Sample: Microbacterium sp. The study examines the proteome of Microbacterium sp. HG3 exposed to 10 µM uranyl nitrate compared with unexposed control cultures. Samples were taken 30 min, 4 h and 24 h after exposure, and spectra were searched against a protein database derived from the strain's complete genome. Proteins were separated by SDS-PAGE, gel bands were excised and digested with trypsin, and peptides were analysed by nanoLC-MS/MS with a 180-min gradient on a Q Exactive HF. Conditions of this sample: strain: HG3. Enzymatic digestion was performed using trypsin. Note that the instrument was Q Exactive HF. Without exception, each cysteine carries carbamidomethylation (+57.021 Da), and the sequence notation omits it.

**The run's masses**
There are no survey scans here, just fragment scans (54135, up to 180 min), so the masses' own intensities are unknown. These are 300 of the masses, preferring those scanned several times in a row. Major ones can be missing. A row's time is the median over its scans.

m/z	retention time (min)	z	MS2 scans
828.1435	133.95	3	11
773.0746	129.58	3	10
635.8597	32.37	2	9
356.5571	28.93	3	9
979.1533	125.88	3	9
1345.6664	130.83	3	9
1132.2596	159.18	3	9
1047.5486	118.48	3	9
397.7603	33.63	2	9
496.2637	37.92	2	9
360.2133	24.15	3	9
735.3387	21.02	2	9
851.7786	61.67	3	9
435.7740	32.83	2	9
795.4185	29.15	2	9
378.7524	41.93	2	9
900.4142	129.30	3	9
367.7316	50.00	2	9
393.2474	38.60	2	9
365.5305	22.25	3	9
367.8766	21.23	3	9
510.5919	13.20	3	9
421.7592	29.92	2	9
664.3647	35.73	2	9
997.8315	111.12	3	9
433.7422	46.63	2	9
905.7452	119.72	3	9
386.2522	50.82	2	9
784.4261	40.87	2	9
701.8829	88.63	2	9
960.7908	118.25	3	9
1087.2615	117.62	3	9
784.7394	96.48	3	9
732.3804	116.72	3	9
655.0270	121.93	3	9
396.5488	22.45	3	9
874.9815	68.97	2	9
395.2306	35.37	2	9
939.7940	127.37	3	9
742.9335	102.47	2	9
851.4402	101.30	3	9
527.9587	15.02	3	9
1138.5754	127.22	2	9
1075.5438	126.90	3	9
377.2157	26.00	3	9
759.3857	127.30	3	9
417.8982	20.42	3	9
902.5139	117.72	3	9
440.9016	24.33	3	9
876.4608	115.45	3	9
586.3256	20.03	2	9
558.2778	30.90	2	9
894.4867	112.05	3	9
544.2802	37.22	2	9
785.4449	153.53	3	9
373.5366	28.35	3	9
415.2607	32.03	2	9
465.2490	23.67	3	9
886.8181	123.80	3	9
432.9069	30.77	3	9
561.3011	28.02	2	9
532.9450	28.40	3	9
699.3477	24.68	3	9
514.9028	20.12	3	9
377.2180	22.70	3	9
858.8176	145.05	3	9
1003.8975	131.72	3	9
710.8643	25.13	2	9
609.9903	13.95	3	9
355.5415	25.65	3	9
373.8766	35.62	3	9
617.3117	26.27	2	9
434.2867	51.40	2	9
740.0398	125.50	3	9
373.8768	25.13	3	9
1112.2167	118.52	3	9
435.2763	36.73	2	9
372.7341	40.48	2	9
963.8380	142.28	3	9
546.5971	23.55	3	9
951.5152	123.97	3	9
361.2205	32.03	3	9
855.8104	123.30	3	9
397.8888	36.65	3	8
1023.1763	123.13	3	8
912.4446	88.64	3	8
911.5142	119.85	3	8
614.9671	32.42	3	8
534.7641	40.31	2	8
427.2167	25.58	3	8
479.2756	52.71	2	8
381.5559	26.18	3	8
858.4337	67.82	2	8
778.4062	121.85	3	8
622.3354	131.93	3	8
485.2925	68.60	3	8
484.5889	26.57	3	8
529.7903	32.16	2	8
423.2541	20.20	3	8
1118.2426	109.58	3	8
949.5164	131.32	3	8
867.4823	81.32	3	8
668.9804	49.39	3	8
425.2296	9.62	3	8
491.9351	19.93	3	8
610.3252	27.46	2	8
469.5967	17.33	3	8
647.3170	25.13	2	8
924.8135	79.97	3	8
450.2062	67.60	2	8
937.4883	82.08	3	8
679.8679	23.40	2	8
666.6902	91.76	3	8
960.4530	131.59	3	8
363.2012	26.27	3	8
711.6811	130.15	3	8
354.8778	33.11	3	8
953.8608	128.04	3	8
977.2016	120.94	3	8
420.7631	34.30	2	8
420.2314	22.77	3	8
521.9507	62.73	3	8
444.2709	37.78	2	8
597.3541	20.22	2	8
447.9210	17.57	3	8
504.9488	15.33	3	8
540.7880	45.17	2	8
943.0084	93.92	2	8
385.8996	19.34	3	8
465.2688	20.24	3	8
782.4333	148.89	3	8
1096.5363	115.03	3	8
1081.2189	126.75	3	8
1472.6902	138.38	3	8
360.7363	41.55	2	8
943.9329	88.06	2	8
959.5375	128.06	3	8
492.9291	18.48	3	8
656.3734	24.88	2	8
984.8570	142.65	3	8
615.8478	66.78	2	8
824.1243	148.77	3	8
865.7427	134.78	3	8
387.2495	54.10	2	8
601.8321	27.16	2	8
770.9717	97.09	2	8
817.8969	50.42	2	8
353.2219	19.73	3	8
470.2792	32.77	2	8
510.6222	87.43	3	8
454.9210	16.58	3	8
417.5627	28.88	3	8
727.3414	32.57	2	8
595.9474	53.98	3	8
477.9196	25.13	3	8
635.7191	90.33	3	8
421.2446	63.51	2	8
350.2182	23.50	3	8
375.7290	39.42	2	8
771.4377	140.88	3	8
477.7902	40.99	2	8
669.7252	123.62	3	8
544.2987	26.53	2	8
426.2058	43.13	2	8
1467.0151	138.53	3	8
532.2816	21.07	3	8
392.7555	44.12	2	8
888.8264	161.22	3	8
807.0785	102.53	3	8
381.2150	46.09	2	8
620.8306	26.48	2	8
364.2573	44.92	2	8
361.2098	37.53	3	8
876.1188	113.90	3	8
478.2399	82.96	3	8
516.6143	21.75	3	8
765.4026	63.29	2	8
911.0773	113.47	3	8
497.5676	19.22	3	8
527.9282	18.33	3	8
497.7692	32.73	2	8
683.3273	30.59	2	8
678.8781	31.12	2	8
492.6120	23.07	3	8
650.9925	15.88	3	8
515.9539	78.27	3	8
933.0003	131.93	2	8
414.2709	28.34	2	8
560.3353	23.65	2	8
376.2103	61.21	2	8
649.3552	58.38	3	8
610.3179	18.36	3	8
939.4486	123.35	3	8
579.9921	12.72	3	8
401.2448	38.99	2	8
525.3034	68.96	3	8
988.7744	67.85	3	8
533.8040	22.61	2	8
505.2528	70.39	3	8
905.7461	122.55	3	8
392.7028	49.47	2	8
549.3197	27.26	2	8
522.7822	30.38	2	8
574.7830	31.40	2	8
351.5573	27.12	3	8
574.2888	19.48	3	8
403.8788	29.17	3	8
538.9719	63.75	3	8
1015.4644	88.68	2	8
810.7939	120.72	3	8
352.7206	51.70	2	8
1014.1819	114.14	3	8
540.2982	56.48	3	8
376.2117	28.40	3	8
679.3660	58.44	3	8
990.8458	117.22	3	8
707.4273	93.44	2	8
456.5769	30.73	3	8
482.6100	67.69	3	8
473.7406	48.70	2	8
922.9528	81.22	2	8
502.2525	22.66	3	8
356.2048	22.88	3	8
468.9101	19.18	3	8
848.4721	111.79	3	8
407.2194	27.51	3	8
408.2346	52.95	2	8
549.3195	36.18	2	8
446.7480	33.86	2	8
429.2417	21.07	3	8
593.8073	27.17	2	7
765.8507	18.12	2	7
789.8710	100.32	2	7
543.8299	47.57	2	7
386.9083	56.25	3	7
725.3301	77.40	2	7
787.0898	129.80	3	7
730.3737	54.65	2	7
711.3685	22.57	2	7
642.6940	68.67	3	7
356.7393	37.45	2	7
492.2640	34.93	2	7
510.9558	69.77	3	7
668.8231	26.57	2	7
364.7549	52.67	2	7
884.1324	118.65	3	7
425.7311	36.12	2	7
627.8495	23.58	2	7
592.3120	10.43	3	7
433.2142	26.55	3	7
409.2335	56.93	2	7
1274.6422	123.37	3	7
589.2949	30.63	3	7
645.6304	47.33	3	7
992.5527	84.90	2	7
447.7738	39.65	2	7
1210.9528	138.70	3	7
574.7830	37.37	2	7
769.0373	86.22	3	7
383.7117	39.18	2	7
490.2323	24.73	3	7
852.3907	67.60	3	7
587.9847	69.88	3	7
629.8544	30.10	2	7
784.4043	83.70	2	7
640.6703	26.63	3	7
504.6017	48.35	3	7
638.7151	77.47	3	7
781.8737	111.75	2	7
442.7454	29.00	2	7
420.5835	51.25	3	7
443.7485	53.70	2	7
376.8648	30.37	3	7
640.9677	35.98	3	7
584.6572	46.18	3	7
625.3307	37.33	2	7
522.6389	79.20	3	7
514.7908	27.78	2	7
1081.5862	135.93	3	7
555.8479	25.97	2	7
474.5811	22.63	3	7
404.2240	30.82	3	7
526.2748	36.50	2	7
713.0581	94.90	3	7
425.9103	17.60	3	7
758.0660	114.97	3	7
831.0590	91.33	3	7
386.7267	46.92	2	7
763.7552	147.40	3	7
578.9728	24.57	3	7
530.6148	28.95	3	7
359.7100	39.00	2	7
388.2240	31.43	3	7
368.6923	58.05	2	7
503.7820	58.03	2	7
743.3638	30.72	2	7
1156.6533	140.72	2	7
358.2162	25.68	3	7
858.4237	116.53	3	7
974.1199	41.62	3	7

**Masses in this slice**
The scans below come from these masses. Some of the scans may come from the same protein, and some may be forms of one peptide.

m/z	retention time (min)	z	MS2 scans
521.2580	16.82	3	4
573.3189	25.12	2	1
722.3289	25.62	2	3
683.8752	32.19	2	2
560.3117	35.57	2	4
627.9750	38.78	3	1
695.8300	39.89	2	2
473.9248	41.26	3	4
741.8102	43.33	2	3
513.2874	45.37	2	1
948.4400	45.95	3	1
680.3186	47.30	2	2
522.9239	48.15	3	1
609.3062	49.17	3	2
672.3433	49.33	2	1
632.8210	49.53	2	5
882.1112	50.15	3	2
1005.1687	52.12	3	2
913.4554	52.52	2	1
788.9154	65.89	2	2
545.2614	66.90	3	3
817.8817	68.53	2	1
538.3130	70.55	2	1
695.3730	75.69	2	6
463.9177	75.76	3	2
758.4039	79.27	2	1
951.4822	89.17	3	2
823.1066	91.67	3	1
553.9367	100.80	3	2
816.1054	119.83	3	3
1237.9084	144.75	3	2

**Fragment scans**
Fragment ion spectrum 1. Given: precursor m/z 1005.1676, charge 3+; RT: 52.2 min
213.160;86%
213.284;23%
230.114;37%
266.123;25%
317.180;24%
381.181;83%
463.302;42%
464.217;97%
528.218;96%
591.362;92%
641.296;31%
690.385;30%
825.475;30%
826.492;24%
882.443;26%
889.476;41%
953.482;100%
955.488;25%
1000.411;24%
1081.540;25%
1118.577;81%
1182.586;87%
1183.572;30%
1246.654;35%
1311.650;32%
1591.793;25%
Match: VLLHQPHGGFGGTSSDIQTQAQLIM(+15.99)SM(+15.99)K [0.90]
Peak labels: b2 213.160 | int(QT) 230.114 | int(HQ) 266.123 | y3-CH4SO 317.180 | y3 381.181 | b4 463.302 | y4-CH4SO 464.217 | y4 528.218 | b5 591.362 | y5 641.296 | y6-CH4SO 690.385 | b7 825.475 | y7 882.443 | y8 953.482 | y9 1081.540 | y10 1182.586 | y11-CH4SO 1246.654

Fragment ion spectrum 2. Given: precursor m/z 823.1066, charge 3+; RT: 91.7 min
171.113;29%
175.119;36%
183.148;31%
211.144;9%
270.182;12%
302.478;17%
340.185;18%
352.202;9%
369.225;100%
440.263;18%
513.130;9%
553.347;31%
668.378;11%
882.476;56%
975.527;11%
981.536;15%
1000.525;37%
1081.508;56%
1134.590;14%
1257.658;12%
Match: AVVFRDPQSPIEFVDVDLAPPR [0.99]
Peak labels: b2 171.113 | y1 175.119 | int(PI-CO) 183.148 | int(PI) 211.144 | b3 270.182 | int(PIE) 340.185 | y3-NH3 352.202 | y3 369.225 | y4 440.263 | y5 553.347 | y6 668.378 | y8 882.476 | y9 981.536 | b9 1000.525 | y11 1257.658

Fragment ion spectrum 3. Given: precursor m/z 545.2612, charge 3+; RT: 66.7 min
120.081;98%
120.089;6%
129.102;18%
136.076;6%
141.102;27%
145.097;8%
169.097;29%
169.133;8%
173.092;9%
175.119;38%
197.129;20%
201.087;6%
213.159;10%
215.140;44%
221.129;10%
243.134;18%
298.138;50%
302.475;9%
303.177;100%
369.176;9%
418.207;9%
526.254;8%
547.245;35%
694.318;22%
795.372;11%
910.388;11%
Match: ELAPAELDTFEDQR [0.99]
Peak labels: F immonium 120.081 | int(AP-CO) 141.102 | int(AP) 169.097 | int(AE-CO) 173.092 | y1 175.119 | int(AE) 201.087 | a2 215.140 | b2 243.134 | int(PAE) 298.138 | y2 303.177 | int(APAE) 369.176 | y3 418.207 | int(PAELD) 526.254 | y4 547.245 | y5 694.318 | y6 795.372 | y7 910.388

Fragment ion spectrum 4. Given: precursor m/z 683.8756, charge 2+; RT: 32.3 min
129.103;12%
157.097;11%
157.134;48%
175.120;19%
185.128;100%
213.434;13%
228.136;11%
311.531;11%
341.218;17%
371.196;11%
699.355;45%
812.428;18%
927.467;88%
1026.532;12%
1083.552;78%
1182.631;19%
Match: LAVGVDINATHTR [0.99]
Peak labels: int(VG-CO) 129.103 | int(VG) 157.097 | a2 157.134 | y1 175.120 | b2 185.128 | int(IN) 228.136 | b4 341.218 | y6 699.355 | y7 812.428 | y8 927.467 | y9 1026.532 | y10 1083.552 | y11 1182.631

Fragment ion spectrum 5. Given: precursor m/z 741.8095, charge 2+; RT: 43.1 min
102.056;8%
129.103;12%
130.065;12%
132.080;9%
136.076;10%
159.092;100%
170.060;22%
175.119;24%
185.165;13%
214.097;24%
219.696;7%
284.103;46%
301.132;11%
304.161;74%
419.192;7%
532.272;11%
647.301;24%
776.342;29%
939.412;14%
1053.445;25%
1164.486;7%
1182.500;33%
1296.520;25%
Match: WNENYEDIDER [0.99]
Peak labels: E immonium 102.056 | Y immonium 136.076 | W immonium 159.092 | y1 175.119 | b2-NH3 284.103 | b2 301.132 | y2 304.161 | y3 419.192 | y4 532.272 | y5 647.301 | y6 776.342 | y7 939.412 | y8 1053.445 | y9-H2O 1164.486 | y9 1182.500 | y10 1296.520

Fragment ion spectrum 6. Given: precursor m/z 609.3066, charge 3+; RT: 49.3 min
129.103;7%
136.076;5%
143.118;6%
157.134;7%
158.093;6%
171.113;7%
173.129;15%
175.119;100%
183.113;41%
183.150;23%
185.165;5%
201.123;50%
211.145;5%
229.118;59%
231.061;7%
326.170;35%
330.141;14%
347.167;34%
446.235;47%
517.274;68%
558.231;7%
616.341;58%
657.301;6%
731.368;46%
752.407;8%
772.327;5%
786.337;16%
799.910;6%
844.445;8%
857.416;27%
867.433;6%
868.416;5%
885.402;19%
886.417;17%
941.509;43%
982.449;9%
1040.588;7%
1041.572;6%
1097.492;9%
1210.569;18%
Match: IDDN(+0.98)GNRVPLDVAVGDR [0.70] / IDDNGN(+0.98)RVPLDVAVGDR [0.15] / IDDNGN(+0.98)RVPIDVAVGDR [0.05]
Peak labels for the first candidate: int(VA-CO) 143.118 | y1-NH3 158.093 | int(VA) 171.113 | y1 175.119 | int(PL-CO) 183.150 | a2 201.123 | int(PL) 211.145 | b2 229.118 | int(DD) 231.061 | int(PLD) 326.170 | y3-NH3 330.141 | y3 347.167 | y4 446.235 | y5 517.274 | y6 616.341 | y7 731.368 | b7 786.337 | y8 844.445 | a8 857.416 | b8 885.402 | y9 941.509 | b9 982.449 | b11 1210.569

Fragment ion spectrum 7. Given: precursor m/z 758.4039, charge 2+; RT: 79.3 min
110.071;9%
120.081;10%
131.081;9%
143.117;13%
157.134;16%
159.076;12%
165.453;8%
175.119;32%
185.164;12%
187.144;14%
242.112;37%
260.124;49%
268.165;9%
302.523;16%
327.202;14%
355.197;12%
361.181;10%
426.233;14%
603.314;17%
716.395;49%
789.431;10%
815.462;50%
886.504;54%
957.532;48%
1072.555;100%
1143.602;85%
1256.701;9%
Match: TGTLADAAVLIEGER [0.99]
Peak labels: a2 131.081 | b2 159.076 | y1 175.119 | b3-H2O 242.112 | b3 260.124 | b4-H2O 355.197 | y3 361.181 | b5-H2O 426.233 | y5 603.314 | y6 716.395 | y7 815.462 | y8 886.504 | y9 957.532 | y10 1072.555 | y11 1143.602 | y12 1256.701

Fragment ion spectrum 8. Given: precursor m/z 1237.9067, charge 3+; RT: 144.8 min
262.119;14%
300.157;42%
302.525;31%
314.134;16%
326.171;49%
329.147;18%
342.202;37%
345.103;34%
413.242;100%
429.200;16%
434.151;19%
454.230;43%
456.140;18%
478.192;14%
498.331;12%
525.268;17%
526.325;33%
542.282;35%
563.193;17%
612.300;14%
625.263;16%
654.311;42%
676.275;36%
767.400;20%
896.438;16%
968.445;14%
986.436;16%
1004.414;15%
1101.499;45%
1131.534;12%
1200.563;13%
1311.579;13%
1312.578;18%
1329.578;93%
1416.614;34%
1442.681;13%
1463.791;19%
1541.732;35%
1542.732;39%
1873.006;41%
Match: not identified

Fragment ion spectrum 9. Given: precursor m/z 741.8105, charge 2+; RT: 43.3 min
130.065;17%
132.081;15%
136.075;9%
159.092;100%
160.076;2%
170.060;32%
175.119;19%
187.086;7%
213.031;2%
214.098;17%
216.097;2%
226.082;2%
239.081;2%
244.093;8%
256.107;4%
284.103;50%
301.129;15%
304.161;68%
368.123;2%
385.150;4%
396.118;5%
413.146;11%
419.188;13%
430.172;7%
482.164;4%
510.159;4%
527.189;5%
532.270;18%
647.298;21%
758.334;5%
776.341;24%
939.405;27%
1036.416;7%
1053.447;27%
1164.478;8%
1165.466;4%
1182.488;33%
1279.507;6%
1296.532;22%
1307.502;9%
Same precursor as scan 5 and at about the same time. The peaks in common include that scan's y3, y4, y5, y6, y7, y8, y9 and y10.
Match: WNENYEDIDER [0.99]
Peak labels: Y immonium 136.075 | W immonium 159.092 | y1 175.119 | int(NE-CO) 216.097 | int(NE-H2O) 226.082 | int(NE) 244.093 | b2-NH3 284.103 | b2 301.129 | y2 304.161 | b3-NH3 413.146 | y3 419.188 | b3 430.172 | b4-NH3 527.189 | y4 532.270 | y5 647.298 | y6-H2O 758.334 | y6 776.341 | y7 939.405 | y8-NH3 1036.416 | y8 1053.447 | y9-H2O 1164.478 | y9-NH3 1165.466 | y9 1182.488 | y10-NH3 1279.507 | y10 1296.532

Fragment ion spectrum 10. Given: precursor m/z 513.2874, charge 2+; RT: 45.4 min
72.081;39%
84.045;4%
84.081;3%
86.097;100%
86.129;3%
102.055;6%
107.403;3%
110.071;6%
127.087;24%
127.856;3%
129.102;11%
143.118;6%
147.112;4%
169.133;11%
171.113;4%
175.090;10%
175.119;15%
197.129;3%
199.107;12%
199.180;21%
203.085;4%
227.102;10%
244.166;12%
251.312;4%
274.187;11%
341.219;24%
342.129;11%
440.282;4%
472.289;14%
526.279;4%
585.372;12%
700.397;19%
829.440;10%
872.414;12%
Match: VPEDLPSLR [0.99]
Peak labels: V immonium 72.081 | E-H2O immonium 84.045 | L/I immonium 86.097 | E immonium 102.055 | a2 169.133 | y1 175.119 | b2 197.129 | int(PE-CO) 199.107 | int(PE) 227.102 | int(PED) 342.129 | y4 472.289 | y5 585.372 | y6 700.397 | y7 829.440

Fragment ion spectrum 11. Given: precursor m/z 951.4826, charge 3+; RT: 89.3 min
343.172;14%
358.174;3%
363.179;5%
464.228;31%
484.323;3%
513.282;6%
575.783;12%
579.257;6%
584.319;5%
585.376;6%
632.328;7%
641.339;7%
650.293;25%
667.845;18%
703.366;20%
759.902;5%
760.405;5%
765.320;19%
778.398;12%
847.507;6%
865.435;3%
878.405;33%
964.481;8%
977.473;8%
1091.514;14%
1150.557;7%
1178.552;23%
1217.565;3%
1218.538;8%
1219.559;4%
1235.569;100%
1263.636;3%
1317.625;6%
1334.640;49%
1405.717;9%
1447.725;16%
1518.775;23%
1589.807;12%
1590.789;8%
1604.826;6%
Match: RADGIAGHSVGEIAALVGSNVIDADTGMR [0.99]
Peak labels: b3 343.172 | int(VGSN) 358.174 | y3 363.179 | y4 464.228 | b5 513.282 | b12 2+ 575.783 | y5 579.257 | b6 584.319 | b13 2+ 632.328 | b7 641.339 | y6 650.293 | b14 2+ 667.845 | b15 2+ 703.366 | b16 2+ 759.902 | b16 2+ isotope 760.405 | y7 765.320 | b8 778.398 | b9 865.435 | y8 878.405 | y9 977.473 | y10 1091.514 | b12 1150.557 | y11 1178.552 | y12-H2O 1217.565 | y12-NH3 1218.538 | y12 1235.569 | b13 1263.636 | y13-NH3 1317.625 | y13 1334.640 | b15 1405.717 | y14 1447.725 | y16 1589.807

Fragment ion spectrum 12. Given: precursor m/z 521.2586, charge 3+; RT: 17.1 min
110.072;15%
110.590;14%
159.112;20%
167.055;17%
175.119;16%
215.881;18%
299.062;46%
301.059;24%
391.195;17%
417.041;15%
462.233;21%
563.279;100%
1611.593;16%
Match: FLHAESGASVTASER [0.90]
Peak labels: H immonium 110.072 | y1 175.119 | y3 391.195 | y4 462.233 | y5 563.279

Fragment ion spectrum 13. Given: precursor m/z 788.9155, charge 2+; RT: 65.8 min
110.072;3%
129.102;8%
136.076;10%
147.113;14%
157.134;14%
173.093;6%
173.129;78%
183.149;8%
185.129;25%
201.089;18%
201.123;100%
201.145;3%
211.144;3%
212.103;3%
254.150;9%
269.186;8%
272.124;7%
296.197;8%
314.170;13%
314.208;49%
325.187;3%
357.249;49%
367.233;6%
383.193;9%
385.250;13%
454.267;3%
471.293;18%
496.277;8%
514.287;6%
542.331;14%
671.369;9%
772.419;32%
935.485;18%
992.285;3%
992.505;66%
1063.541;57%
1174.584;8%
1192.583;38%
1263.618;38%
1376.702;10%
Match: SLLAEAGYTEANPLK [0.99]
Peak labels: y1-H2O 129.102 | Y immonium 136.076 | y1 147.113 | int(LA-CO) 157.134 | a2 173.129 | int(PL-CO) 183.149 | int(LA) 185.129 | b2 201.123 | int(PL) 211.144 | int(NP) 212.103 | int(AEA) 272.124 | b3-H2O 296.197 | int(LAE) 314.170 | b3 314.208 | int(NPL) 325.187 | y3 357.249 | b4-H2O 367.233 | y4-NH3 454.267 | y4 471.293 | b5-H2O 496.277 | b5 514.287 | y5 542.331 | y6 671.369 | y7 772.419 | y8 935.485 | y9 992.505 | y10 1063.541 | y11-H2O 1174.584 | y11 1192.583 | y12 1263.618 | y13 1376.702

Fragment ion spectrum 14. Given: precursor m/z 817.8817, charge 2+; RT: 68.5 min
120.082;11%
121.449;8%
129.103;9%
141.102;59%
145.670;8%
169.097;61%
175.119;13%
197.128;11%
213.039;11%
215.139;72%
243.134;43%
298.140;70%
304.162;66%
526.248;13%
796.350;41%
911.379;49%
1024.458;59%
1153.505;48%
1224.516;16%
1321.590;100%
Relative to scan 3, this peptide measures about 0.99 Da heavier. The peaks in common include that scan's b2 and y1. Shifted by that mass: scan 3's y2 to 304.162, y6 to 796.350, y7 to 911.379.
Match: ELAPAELDTFEDQ(+0.98)R [0.99]
Peak labels: F immonium 120.082 | int(AP-CO) 141.102 | int(AP) 169.097 | y1 175.119 | a2 215.139 | b2 243.134 | int(PAE) 298.140 | y2 304.162 | int(PAELD) 526.248 | y6 796.350 | y7 911.379 | y8 1024.458 | y9 1153.505 | y11 1321.590

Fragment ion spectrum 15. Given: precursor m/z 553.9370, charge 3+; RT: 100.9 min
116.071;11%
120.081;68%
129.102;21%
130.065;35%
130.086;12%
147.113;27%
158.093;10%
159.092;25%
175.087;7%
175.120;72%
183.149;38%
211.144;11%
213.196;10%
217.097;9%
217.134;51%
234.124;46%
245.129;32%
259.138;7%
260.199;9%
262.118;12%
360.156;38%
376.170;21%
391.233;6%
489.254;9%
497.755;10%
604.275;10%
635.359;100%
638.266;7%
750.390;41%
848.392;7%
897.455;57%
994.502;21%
Match: no confident match

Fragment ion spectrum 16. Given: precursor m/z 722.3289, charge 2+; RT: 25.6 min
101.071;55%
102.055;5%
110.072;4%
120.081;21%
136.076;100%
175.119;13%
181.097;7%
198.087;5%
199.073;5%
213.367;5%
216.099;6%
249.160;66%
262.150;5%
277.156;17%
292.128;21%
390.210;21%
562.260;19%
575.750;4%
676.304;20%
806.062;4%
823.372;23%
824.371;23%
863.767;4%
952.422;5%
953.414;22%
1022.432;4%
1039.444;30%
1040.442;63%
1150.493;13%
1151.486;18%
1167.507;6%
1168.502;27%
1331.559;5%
Match: LYQSEFNGDQSR [0.99]
Peak labels: Q immonium 101.071 | E immonium 102.055 | F immonium 120.081 | Y immonium 136.076 | y1 175.119 | int(QS-H2O) 198.087 | int(QS) 216.099 | a2 249.160 | y2 262.150 | b2 277.156 | int(YQ) 292.128 | y3 390.210 | y5 562.260 | y6 676.304 | y7 823.372 | y7 isotope 824.371 | y8 952.422 | y9 1039.444 | y10 1167.507

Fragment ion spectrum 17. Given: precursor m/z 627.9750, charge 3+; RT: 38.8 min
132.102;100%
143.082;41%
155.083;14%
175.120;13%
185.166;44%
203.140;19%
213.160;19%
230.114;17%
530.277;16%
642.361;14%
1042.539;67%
Match: AASPDPEKHFAAAASNGGAL [0.60]
Peak labels: y1 132.102 | b2 143.082 | y2 203.140 | b3 230.114

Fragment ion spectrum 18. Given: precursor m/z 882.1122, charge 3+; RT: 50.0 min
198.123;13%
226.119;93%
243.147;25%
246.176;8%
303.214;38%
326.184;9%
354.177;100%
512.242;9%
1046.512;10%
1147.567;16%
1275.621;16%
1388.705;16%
Match: SAPQQPGSSTTTIIQTAVNENTDKR [0.90]
Peak labels: y2 303.214 | int(PQQ) 354.177 | b5 512.242 | y9 1046.512 | y10 1147.567 | y11 1275.621 | y12 1388.705

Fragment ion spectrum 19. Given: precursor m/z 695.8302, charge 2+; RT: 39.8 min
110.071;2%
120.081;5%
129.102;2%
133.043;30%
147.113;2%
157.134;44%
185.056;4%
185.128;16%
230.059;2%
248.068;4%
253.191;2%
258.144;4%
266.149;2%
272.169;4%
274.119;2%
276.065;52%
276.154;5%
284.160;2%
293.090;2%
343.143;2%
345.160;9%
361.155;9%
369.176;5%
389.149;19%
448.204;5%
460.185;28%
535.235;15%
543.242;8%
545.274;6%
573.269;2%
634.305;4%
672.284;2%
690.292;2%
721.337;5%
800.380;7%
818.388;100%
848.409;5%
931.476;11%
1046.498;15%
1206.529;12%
Match: AICDIPSVSGDEK [0.99]
Peak labels: y1-H2O 129.102 | C(cam) immonium 133.043 | y1 147.113 | a2 157.134 | b2 185.128 | int(CD-CO) 248.068 | y2-H2O 258.144 | int(PSV-H2O) 266.149 | int(CD) 276.065 | y2 276.154 | int(PSV) 284.160 | b3 345.160 | int(ICD) 389.149 | y4 448.204 | b4 460.185 | y5 535.235 | int(PSVSGD) 543.242 | a5 545.274 | b5 573.269 | y6 634.305 | y7 721.337 | y8-H2O 800.380 | y8 818.388 | y9 931.476 | y10 1046.498 | y11 1206.529

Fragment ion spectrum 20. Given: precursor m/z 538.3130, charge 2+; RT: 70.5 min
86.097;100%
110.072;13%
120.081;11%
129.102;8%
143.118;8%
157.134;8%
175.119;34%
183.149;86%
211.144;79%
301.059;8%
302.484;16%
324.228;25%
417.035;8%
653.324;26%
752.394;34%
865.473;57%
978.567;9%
Match: PLLVSYLDR [0.99]
Peak labels: L/I immonium 86.097 | y1 175.119 | a2 183.149 | b2 211.144 | b3 324.228 | y5 653.324 | y6 752.394 | y7 865.473 | y8 978.567

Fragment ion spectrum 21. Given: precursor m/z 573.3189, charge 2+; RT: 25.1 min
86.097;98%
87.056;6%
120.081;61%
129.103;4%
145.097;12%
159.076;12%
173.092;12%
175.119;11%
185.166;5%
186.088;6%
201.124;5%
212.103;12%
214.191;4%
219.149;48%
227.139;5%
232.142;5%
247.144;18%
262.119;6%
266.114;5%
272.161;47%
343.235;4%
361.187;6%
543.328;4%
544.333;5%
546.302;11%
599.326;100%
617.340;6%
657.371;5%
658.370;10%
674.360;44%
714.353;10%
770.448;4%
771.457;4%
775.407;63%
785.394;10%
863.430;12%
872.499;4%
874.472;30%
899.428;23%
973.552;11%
Match: SAIVTGAGSGIGR [0.99]
Peak labels: L/I immonium 86.097 | b2 159.076 | y1 175.119 | int(GAG) 186.088 | int(VT) 201.124 | y2 232.142 | b3 272.161 | y6 546.302 | y7-H2O 599.326 | y7 617.340 | y8 674.360 | y9 775.407 | y10 874.472

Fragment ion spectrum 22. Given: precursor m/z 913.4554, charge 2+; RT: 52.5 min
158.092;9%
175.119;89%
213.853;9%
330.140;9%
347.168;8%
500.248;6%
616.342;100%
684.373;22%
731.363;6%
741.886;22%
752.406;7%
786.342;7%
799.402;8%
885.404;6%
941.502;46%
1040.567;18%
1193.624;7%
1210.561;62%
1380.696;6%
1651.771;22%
Match: IDDN(+0.98)GNRVPLDVAVGDR [0.65] / IDDN(+0.98)GNRVPIDVAVGDR [0.35]
I/L variants: identical fragment masses.
Peak labels for the first candidate: y1-NH3 158.092 | y1 175.119 | y3-NH3 330.140 | y3 347.168 | y5-NH3 500.248 | y6 616.342 | y13 2+ 684.373 | y7 731.363 | y14 2+ 741.886 | b7 786.342 | y15 2+ 799.402 | b8 885.404 | y9 941.502 | y10 1040.567 | b11 1210.561 | b13 1380.696 | b16 1651.771

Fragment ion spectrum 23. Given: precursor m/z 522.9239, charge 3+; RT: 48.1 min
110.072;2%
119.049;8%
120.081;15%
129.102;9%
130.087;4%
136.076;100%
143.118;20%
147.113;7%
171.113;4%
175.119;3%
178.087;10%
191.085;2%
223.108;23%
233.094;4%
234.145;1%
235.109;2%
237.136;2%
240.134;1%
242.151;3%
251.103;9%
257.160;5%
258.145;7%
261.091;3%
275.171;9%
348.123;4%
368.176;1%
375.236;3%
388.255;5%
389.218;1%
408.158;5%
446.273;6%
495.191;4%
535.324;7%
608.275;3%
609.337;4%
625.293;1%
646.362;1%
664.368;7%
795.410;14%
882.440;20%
Match: unidentified
Some peaks fit a peptide that may have been co-isolated: YSMEFIQK, 2+, precursor 523.25. Ions: y1 147.113 | b2 251.103 | y2 275.171 | y3 388.255 | y4 535.324 | y5 664.368 | y6 795.410 | y7 882.440

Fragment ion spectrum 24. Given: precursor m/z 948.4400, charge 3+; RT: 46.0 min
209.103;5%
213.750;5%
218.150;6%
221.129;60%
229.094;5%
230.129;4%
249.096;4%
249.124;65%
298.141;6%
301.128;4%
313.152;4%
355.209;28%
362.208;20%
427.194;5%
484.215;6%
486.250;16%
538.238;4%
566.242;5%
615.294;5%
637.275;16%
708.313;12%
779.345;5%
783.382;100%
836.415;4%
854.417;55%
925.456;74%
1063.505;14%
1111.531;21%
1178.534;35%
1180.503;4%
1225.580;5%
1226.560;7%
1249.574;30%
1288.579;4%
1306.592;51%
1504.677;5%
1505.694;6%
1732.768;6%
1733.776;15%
Match: TFIASEREEDAGPTNNWAAPAEMHAK [0.99]
Peak labels: int(HA) 209.103 | y2 218.150 | a2 221.129 | int(NN) 229.094 | b2 249.124 | int(PAE) 298.141 | int(NW) 301.128 | int(PTN) 313.152 | y3 355.209 | b3 362.208 | int(PTNN) 427.194 | y4 486.250 | int(PAEMH) 566.242 | y5 615.294 | int(PAEMHA) 637.275 | y7 783.382 | y8-H2O 836.415 | y8 854.417 | y9 925.456 | b9 1063.505 | y10 1111.531 | b10 1178.534 | y11 1225.580 | b11 1249.574 | b12-H2O 1288.579 | b12 1306.592 | b16 1732.768

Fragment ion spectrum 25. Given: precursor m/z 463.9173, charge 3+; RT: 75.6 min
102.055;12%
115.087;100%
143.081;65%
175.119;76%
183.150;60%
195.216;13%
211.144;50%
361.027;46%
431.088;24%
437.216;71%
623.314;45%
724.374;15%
Match: AAEPLLATSVFDR [0.90]
Peak labels: E immonium 102.055 | a2 115.087 | b2 143.081 | y1 175.119 | int(PL-CO) 183.150 | int(PL) 211.144 | y3 437.216 | y5 623.314 | y6 724.374

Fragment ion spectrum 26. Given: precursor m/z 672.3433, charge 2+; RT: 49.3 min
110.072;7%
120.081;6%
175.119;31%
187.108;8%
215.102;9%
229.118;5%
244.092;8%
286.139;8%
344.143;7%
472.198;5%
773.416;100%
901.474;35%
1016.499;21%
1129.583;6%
Match: VDLDGAPLTTADR [0.90]
Peak labels: y1 175.119 | a2 187.108 | b2 215.102 | int(DL) 229.118 | int(DGA) 244.092 | int(LDG) 286.139 | int(DLD) 344.143 | y7 773.416 | y9 901.474 | y10 1016.499 | y11 1129.583

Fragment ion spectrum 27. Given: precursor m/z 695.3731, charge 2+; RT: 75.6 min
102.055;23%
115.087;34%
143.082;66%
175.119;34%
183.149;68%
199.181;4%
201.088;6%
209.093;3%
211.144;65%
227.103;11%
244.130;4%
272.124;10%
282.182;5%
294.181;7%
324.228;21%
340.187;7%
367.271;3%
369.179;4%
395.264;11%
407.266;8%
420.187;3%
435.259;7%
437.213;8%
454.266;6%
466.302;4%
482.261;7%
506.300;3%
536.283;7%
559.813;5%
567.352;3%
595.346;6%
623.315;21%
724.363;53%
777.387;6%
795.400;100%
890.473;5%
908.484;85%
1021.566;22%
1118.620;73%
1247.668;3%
The same neutral mass as scan 25, in a different charge state and at about the same time. The peaks in common include scan 25's b2, y1, y3, y5 and y6.
Match: AAEPLLATSVFDR [0.99]
Peak labels: E immonium 102.055 | a2 115.087 | b2 143.082 | y1 175.119 | int(PL-CO) 183.149 | int(AE) 201.088 | int(EP-H2O) 209.093 | int(PL) 211.144 | int(EP) 227.103 | a3 244.130 | b3 272.124 | int(PLL) 324.228 | int(EPL) 340.187 | b4 369.179 | int(PLLA) 395.264 | y3-NH3 420.187 | y3 437.213 | a5 454.266 | b5 482.261 | y4 536.283 | y10 2+ 559.813 | a6 567.352 | b6 595.346 | y5 623.315 | y6 724.363 | y7-H2O 777.387 | y7 795.400 | y8-H2O 890.473 | y8 908.484 | y9 1021.566 | y10 1118.620 | y11 1247.668

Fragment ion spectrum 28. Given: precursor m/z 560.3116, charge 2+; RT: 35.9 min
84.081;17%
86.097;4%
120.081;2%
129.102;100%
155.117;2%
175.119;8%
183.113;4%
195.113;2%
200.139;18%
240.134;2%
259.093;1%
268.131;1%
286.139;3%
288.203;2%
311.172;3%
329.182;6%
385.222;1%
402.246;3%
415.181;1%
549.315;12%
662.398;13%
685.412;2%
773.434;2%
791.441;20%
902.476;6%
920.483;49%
Match: AKEELFNLR [0.99]
Peak labels: K-NH3 immonium 84.081 | L/I immonium 86.097 | F immonium 120.081 | y1 175.119 | b2-NH3 183.113 | b2 200.139 | int(EE) 259.093 | y2 288.203 | b3-H2O 311.172 | b3 329.182 | y3-NH3 385.222 | y3 402.246 | y4 549.315 | y5 662.398 | y6-H2O 773.434 | y6 791.441 | y7-H2O 902.476 | y7 920.483

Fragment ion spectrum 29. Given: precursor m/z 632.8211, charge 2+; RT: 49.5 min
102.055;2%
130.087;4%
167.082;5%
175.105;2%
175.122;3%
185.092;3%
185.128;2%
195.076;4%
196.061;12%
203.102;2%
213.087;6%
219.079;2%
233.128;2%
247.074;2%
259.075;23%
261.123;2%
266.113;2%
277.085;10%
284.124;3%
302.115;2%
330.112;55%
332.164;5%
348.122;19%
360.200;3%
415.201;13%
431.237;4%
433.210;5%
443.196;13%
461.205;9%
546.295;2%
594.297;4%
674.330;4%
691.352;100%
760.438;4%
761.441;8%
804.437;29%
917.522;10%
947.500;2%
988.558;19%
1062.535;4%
Match: EM(+15.99)ALLPYAGAGR [0.99]
Peak labels: a1 102.055 | y1 175.122 | int(AL) 185.128 | b2-CH4SO 213.087 | int(M(+15.99)A) 219.079 | int(PY-CO) 233.128 | b2-H2O 259.075 | int(PY) 261.123 | b2 277.085 | b3-CH4SO 284.124 | b3-H2O 330.112 | int(M(+15.99)AL) 332.164 | b3 348.122 | y4 360.200 | y5 431.237 | a4 433.210 | b4-H2O 443.196 | b4 461.205 | y6 594.297 | y7-NH3 674.330 | y7 691.352 | y8 804.437 | y9 917.522 | y10 988.558

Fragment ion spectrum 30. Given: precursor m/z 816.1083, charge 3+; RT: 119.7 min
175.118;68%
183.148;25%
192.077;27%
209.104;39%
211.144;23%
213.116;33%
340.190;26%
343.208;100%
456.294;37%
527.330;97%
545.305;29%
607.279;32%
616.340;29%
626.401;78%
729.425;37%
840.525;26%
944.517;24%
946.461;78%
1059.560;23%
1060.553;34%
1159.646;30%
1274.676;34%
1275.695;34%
Match: AHPSDVPLELIDGFDTLVALPAR [0.99]
Peak labels: y1 175.118 | int(PL-CO) 183.148 | b2 209.104 | int(PL) 211.144 | y3 343.208 | y4 456.294 | y5 527.330 | b6 607.279 | y6 626.401 | y8 840.525 | b9 946.461 | b10 1059.560 | y11 1159.646 | y12 1274.676

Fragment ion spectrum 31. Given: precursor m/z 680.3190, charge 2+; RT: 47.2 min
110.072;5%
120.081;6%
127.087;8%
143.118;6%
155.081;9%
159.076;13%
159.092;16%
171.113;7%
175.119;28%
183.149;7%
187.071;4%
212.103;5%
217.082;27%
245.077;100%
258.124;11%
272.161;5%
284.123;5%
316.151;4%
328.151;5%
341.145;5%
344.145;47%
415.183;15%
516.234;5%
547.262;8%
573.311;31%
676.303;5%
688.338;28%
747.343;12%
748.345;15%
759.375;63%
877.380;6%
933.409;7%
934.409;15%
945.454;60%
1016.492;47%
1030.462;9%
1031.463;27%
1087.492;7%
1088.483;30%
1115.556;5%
Match: DEVAWADANNVR [0.99]
Peak labels: int(VA-CO) 143.118 | W immonium 159.092 | int(VA) 171.113 | y1 175.119 | int(AD) 187.071 | a2 217.082 | b2 245.077 | int(AW) 258.124 | a3 316.151 | b3 344.145 | b4 415.183 | y5 573.311 | y6 688.338 | y7 759.375 | y8 945.454 | y9 1016.492 | y10 1115.556
Probably mixed in: TGLGPGEAEAWDR, 2+, precursor 679.82. Ions: b2 159.076 | b3 272.161 | y4 547.262 | y5 676.303 | y6 747.343 | y8 933.409 | y9 1030.462

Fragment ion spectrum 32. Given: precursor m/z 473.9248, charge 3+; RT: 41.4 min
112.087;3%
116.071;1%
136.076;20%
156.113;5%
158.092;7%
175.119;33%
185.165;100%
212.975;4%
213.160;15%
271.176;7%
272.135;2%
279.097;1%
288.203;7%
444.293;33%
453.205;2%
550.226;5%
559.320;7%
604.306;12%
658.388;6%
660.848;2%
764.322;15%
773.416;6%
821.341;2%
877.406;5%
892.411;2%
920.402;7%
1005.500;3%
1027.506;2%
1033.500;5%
Match: VIYDRDVDGVLR [0.99]
Peak labels: R-NH3 immonium 112.087 | Y immonium 136.076 | y1-NH3 158.092 | y1 175.119 | a2 185.165 | b2 213.160 | y2-NH3 271.176 | int(DR) 272.135 | int(YD) 279.097 | y2 288.203 | y4 444.293 | int(YDRD) 550.226 | y5 559.320 | y10 2+ 604.306 | y6 658.388 | y11 2+ 660.848 | y7 773.416 | a9 1005.500 | b9 1033.500

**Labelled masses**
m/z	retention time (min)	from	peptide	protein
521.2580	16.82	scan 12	FLHAESGASVTASER	-
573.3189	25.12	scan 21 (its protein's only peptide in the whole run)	SAIVTGAGSGIGR	SDR family oxidoreductase (A0AAD3X0J4) (rests on one peptide)
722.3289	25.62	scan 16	LYQSEFNGDQSR	Uncharacterized protein (A0ACD4BBW7)
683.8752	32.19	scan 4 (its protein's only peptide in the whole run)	LAVGVDINATHTR	Hotdog fold thioesterase (A0AAD3ZZT8) (rests on one peptide)
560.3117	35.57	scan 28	AKEELFNLR	rpmC
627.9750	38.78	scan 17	AASPDPEKHFAAAASNGGAL (uncertain)	-
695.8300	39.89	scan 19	AICDIPSVSGDEK	-
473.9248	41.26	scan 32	VIYDRDVDGVLR	-
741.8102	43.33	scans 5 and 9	WNENYEDIDER	-
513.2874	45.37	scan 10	VPEDLPSLR	Zinc-binding alcohol dehydrogenase (A0A4Y4B4W2)
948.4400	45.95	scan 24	TFIASEREEDAGPTNNWAAPAEMHAK	-
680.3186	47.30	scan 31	DEVAWADANNVR	-
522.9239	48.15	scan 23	no label	-
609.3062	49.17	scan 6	IDDN(+0.98)GNRVPLDVAVGDR (site uncertain)	groES
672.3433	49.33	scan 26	VDLDGAPLTTADR	-
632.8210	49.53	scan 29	EM(+15.99)ALLPYAGAGR	rpsR
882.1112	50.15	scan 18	SAPQQPGSSTTTIIQTAVNENTDKR	ABC transporter permease (A0ACD4B5G1)
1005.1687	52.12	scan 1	VLLHQPHGGFGGTSSDIQTQAQLIM(+15.99)SM(+15.99)K	ATP-dependent Clp protease proteolytic subunit (A0ACD4B9Y4)
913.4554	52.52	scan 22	IDDN(+0.98)GNRVPLDVAVGDR (I or L uncertain)	groES
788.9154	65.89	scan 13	SLLAEAGYTEANPLK	-
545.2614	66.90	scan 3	ELAPAELDTFEDQR	rpmC
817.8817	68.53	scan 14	ELAPAELDTFEDQ(+0.98)R	rpmC
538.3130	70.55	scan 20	PLLVSYLDR	-
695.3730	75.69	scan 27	AAEPLLATSVFDR	ATP-dependent Clp protease proteolytic subunit (A0ACD4B9Y4)
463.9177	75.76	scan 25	AAEPLLATSVFDR	ATP-dependent Clp protease proteolytic subunit (A0ACD4B9Y4)
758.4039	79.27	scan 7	TGTLADAAVLIEGER	-
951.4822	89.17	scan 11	RADGIAGHSVGEIAALVGSNVIDADTGMR	-
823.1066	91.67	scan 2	AVVFRDPQSPIEFVDVDLAPPR	Alcohol dehydrogenase catalytic domain-containing protein (A0AAD3X5D6)
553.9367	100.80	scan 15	no label	-
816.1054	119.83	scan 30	AHPSDVPLELIDGFDTLVALPAR	Zinc-binding alcohol dehydrogenase (A0A4Y4B4W2)
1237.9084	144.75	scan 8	no label	-

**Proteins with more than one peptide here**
- Scans 1, 25 and 27: 2 peptides of ATP-dependent Clp protease proteolytic subunit (NMQ05_07515, A0ACD4B9Y4, Microbacterium maritypicum). These scans cover residues 2-14 and 111-138 of its 198 residues.
- Scans 3, 14 and 28: 2 peptides of Large ribosomal subunit protein uL29 (rpmC, A0A4Y4B184, Microbacterium maritypicum). These scans cover residues 7-20 and 28-36 of its 105 residues.
- Scans 10 and 30: 2 peptides of Zinc-binding alcohol dehydrogenase (MLI01_15610, A0A4Y4B4W2, Microbacterium maritypicum). These scans cover residues 31-39 and 71-93 of its 201 residues.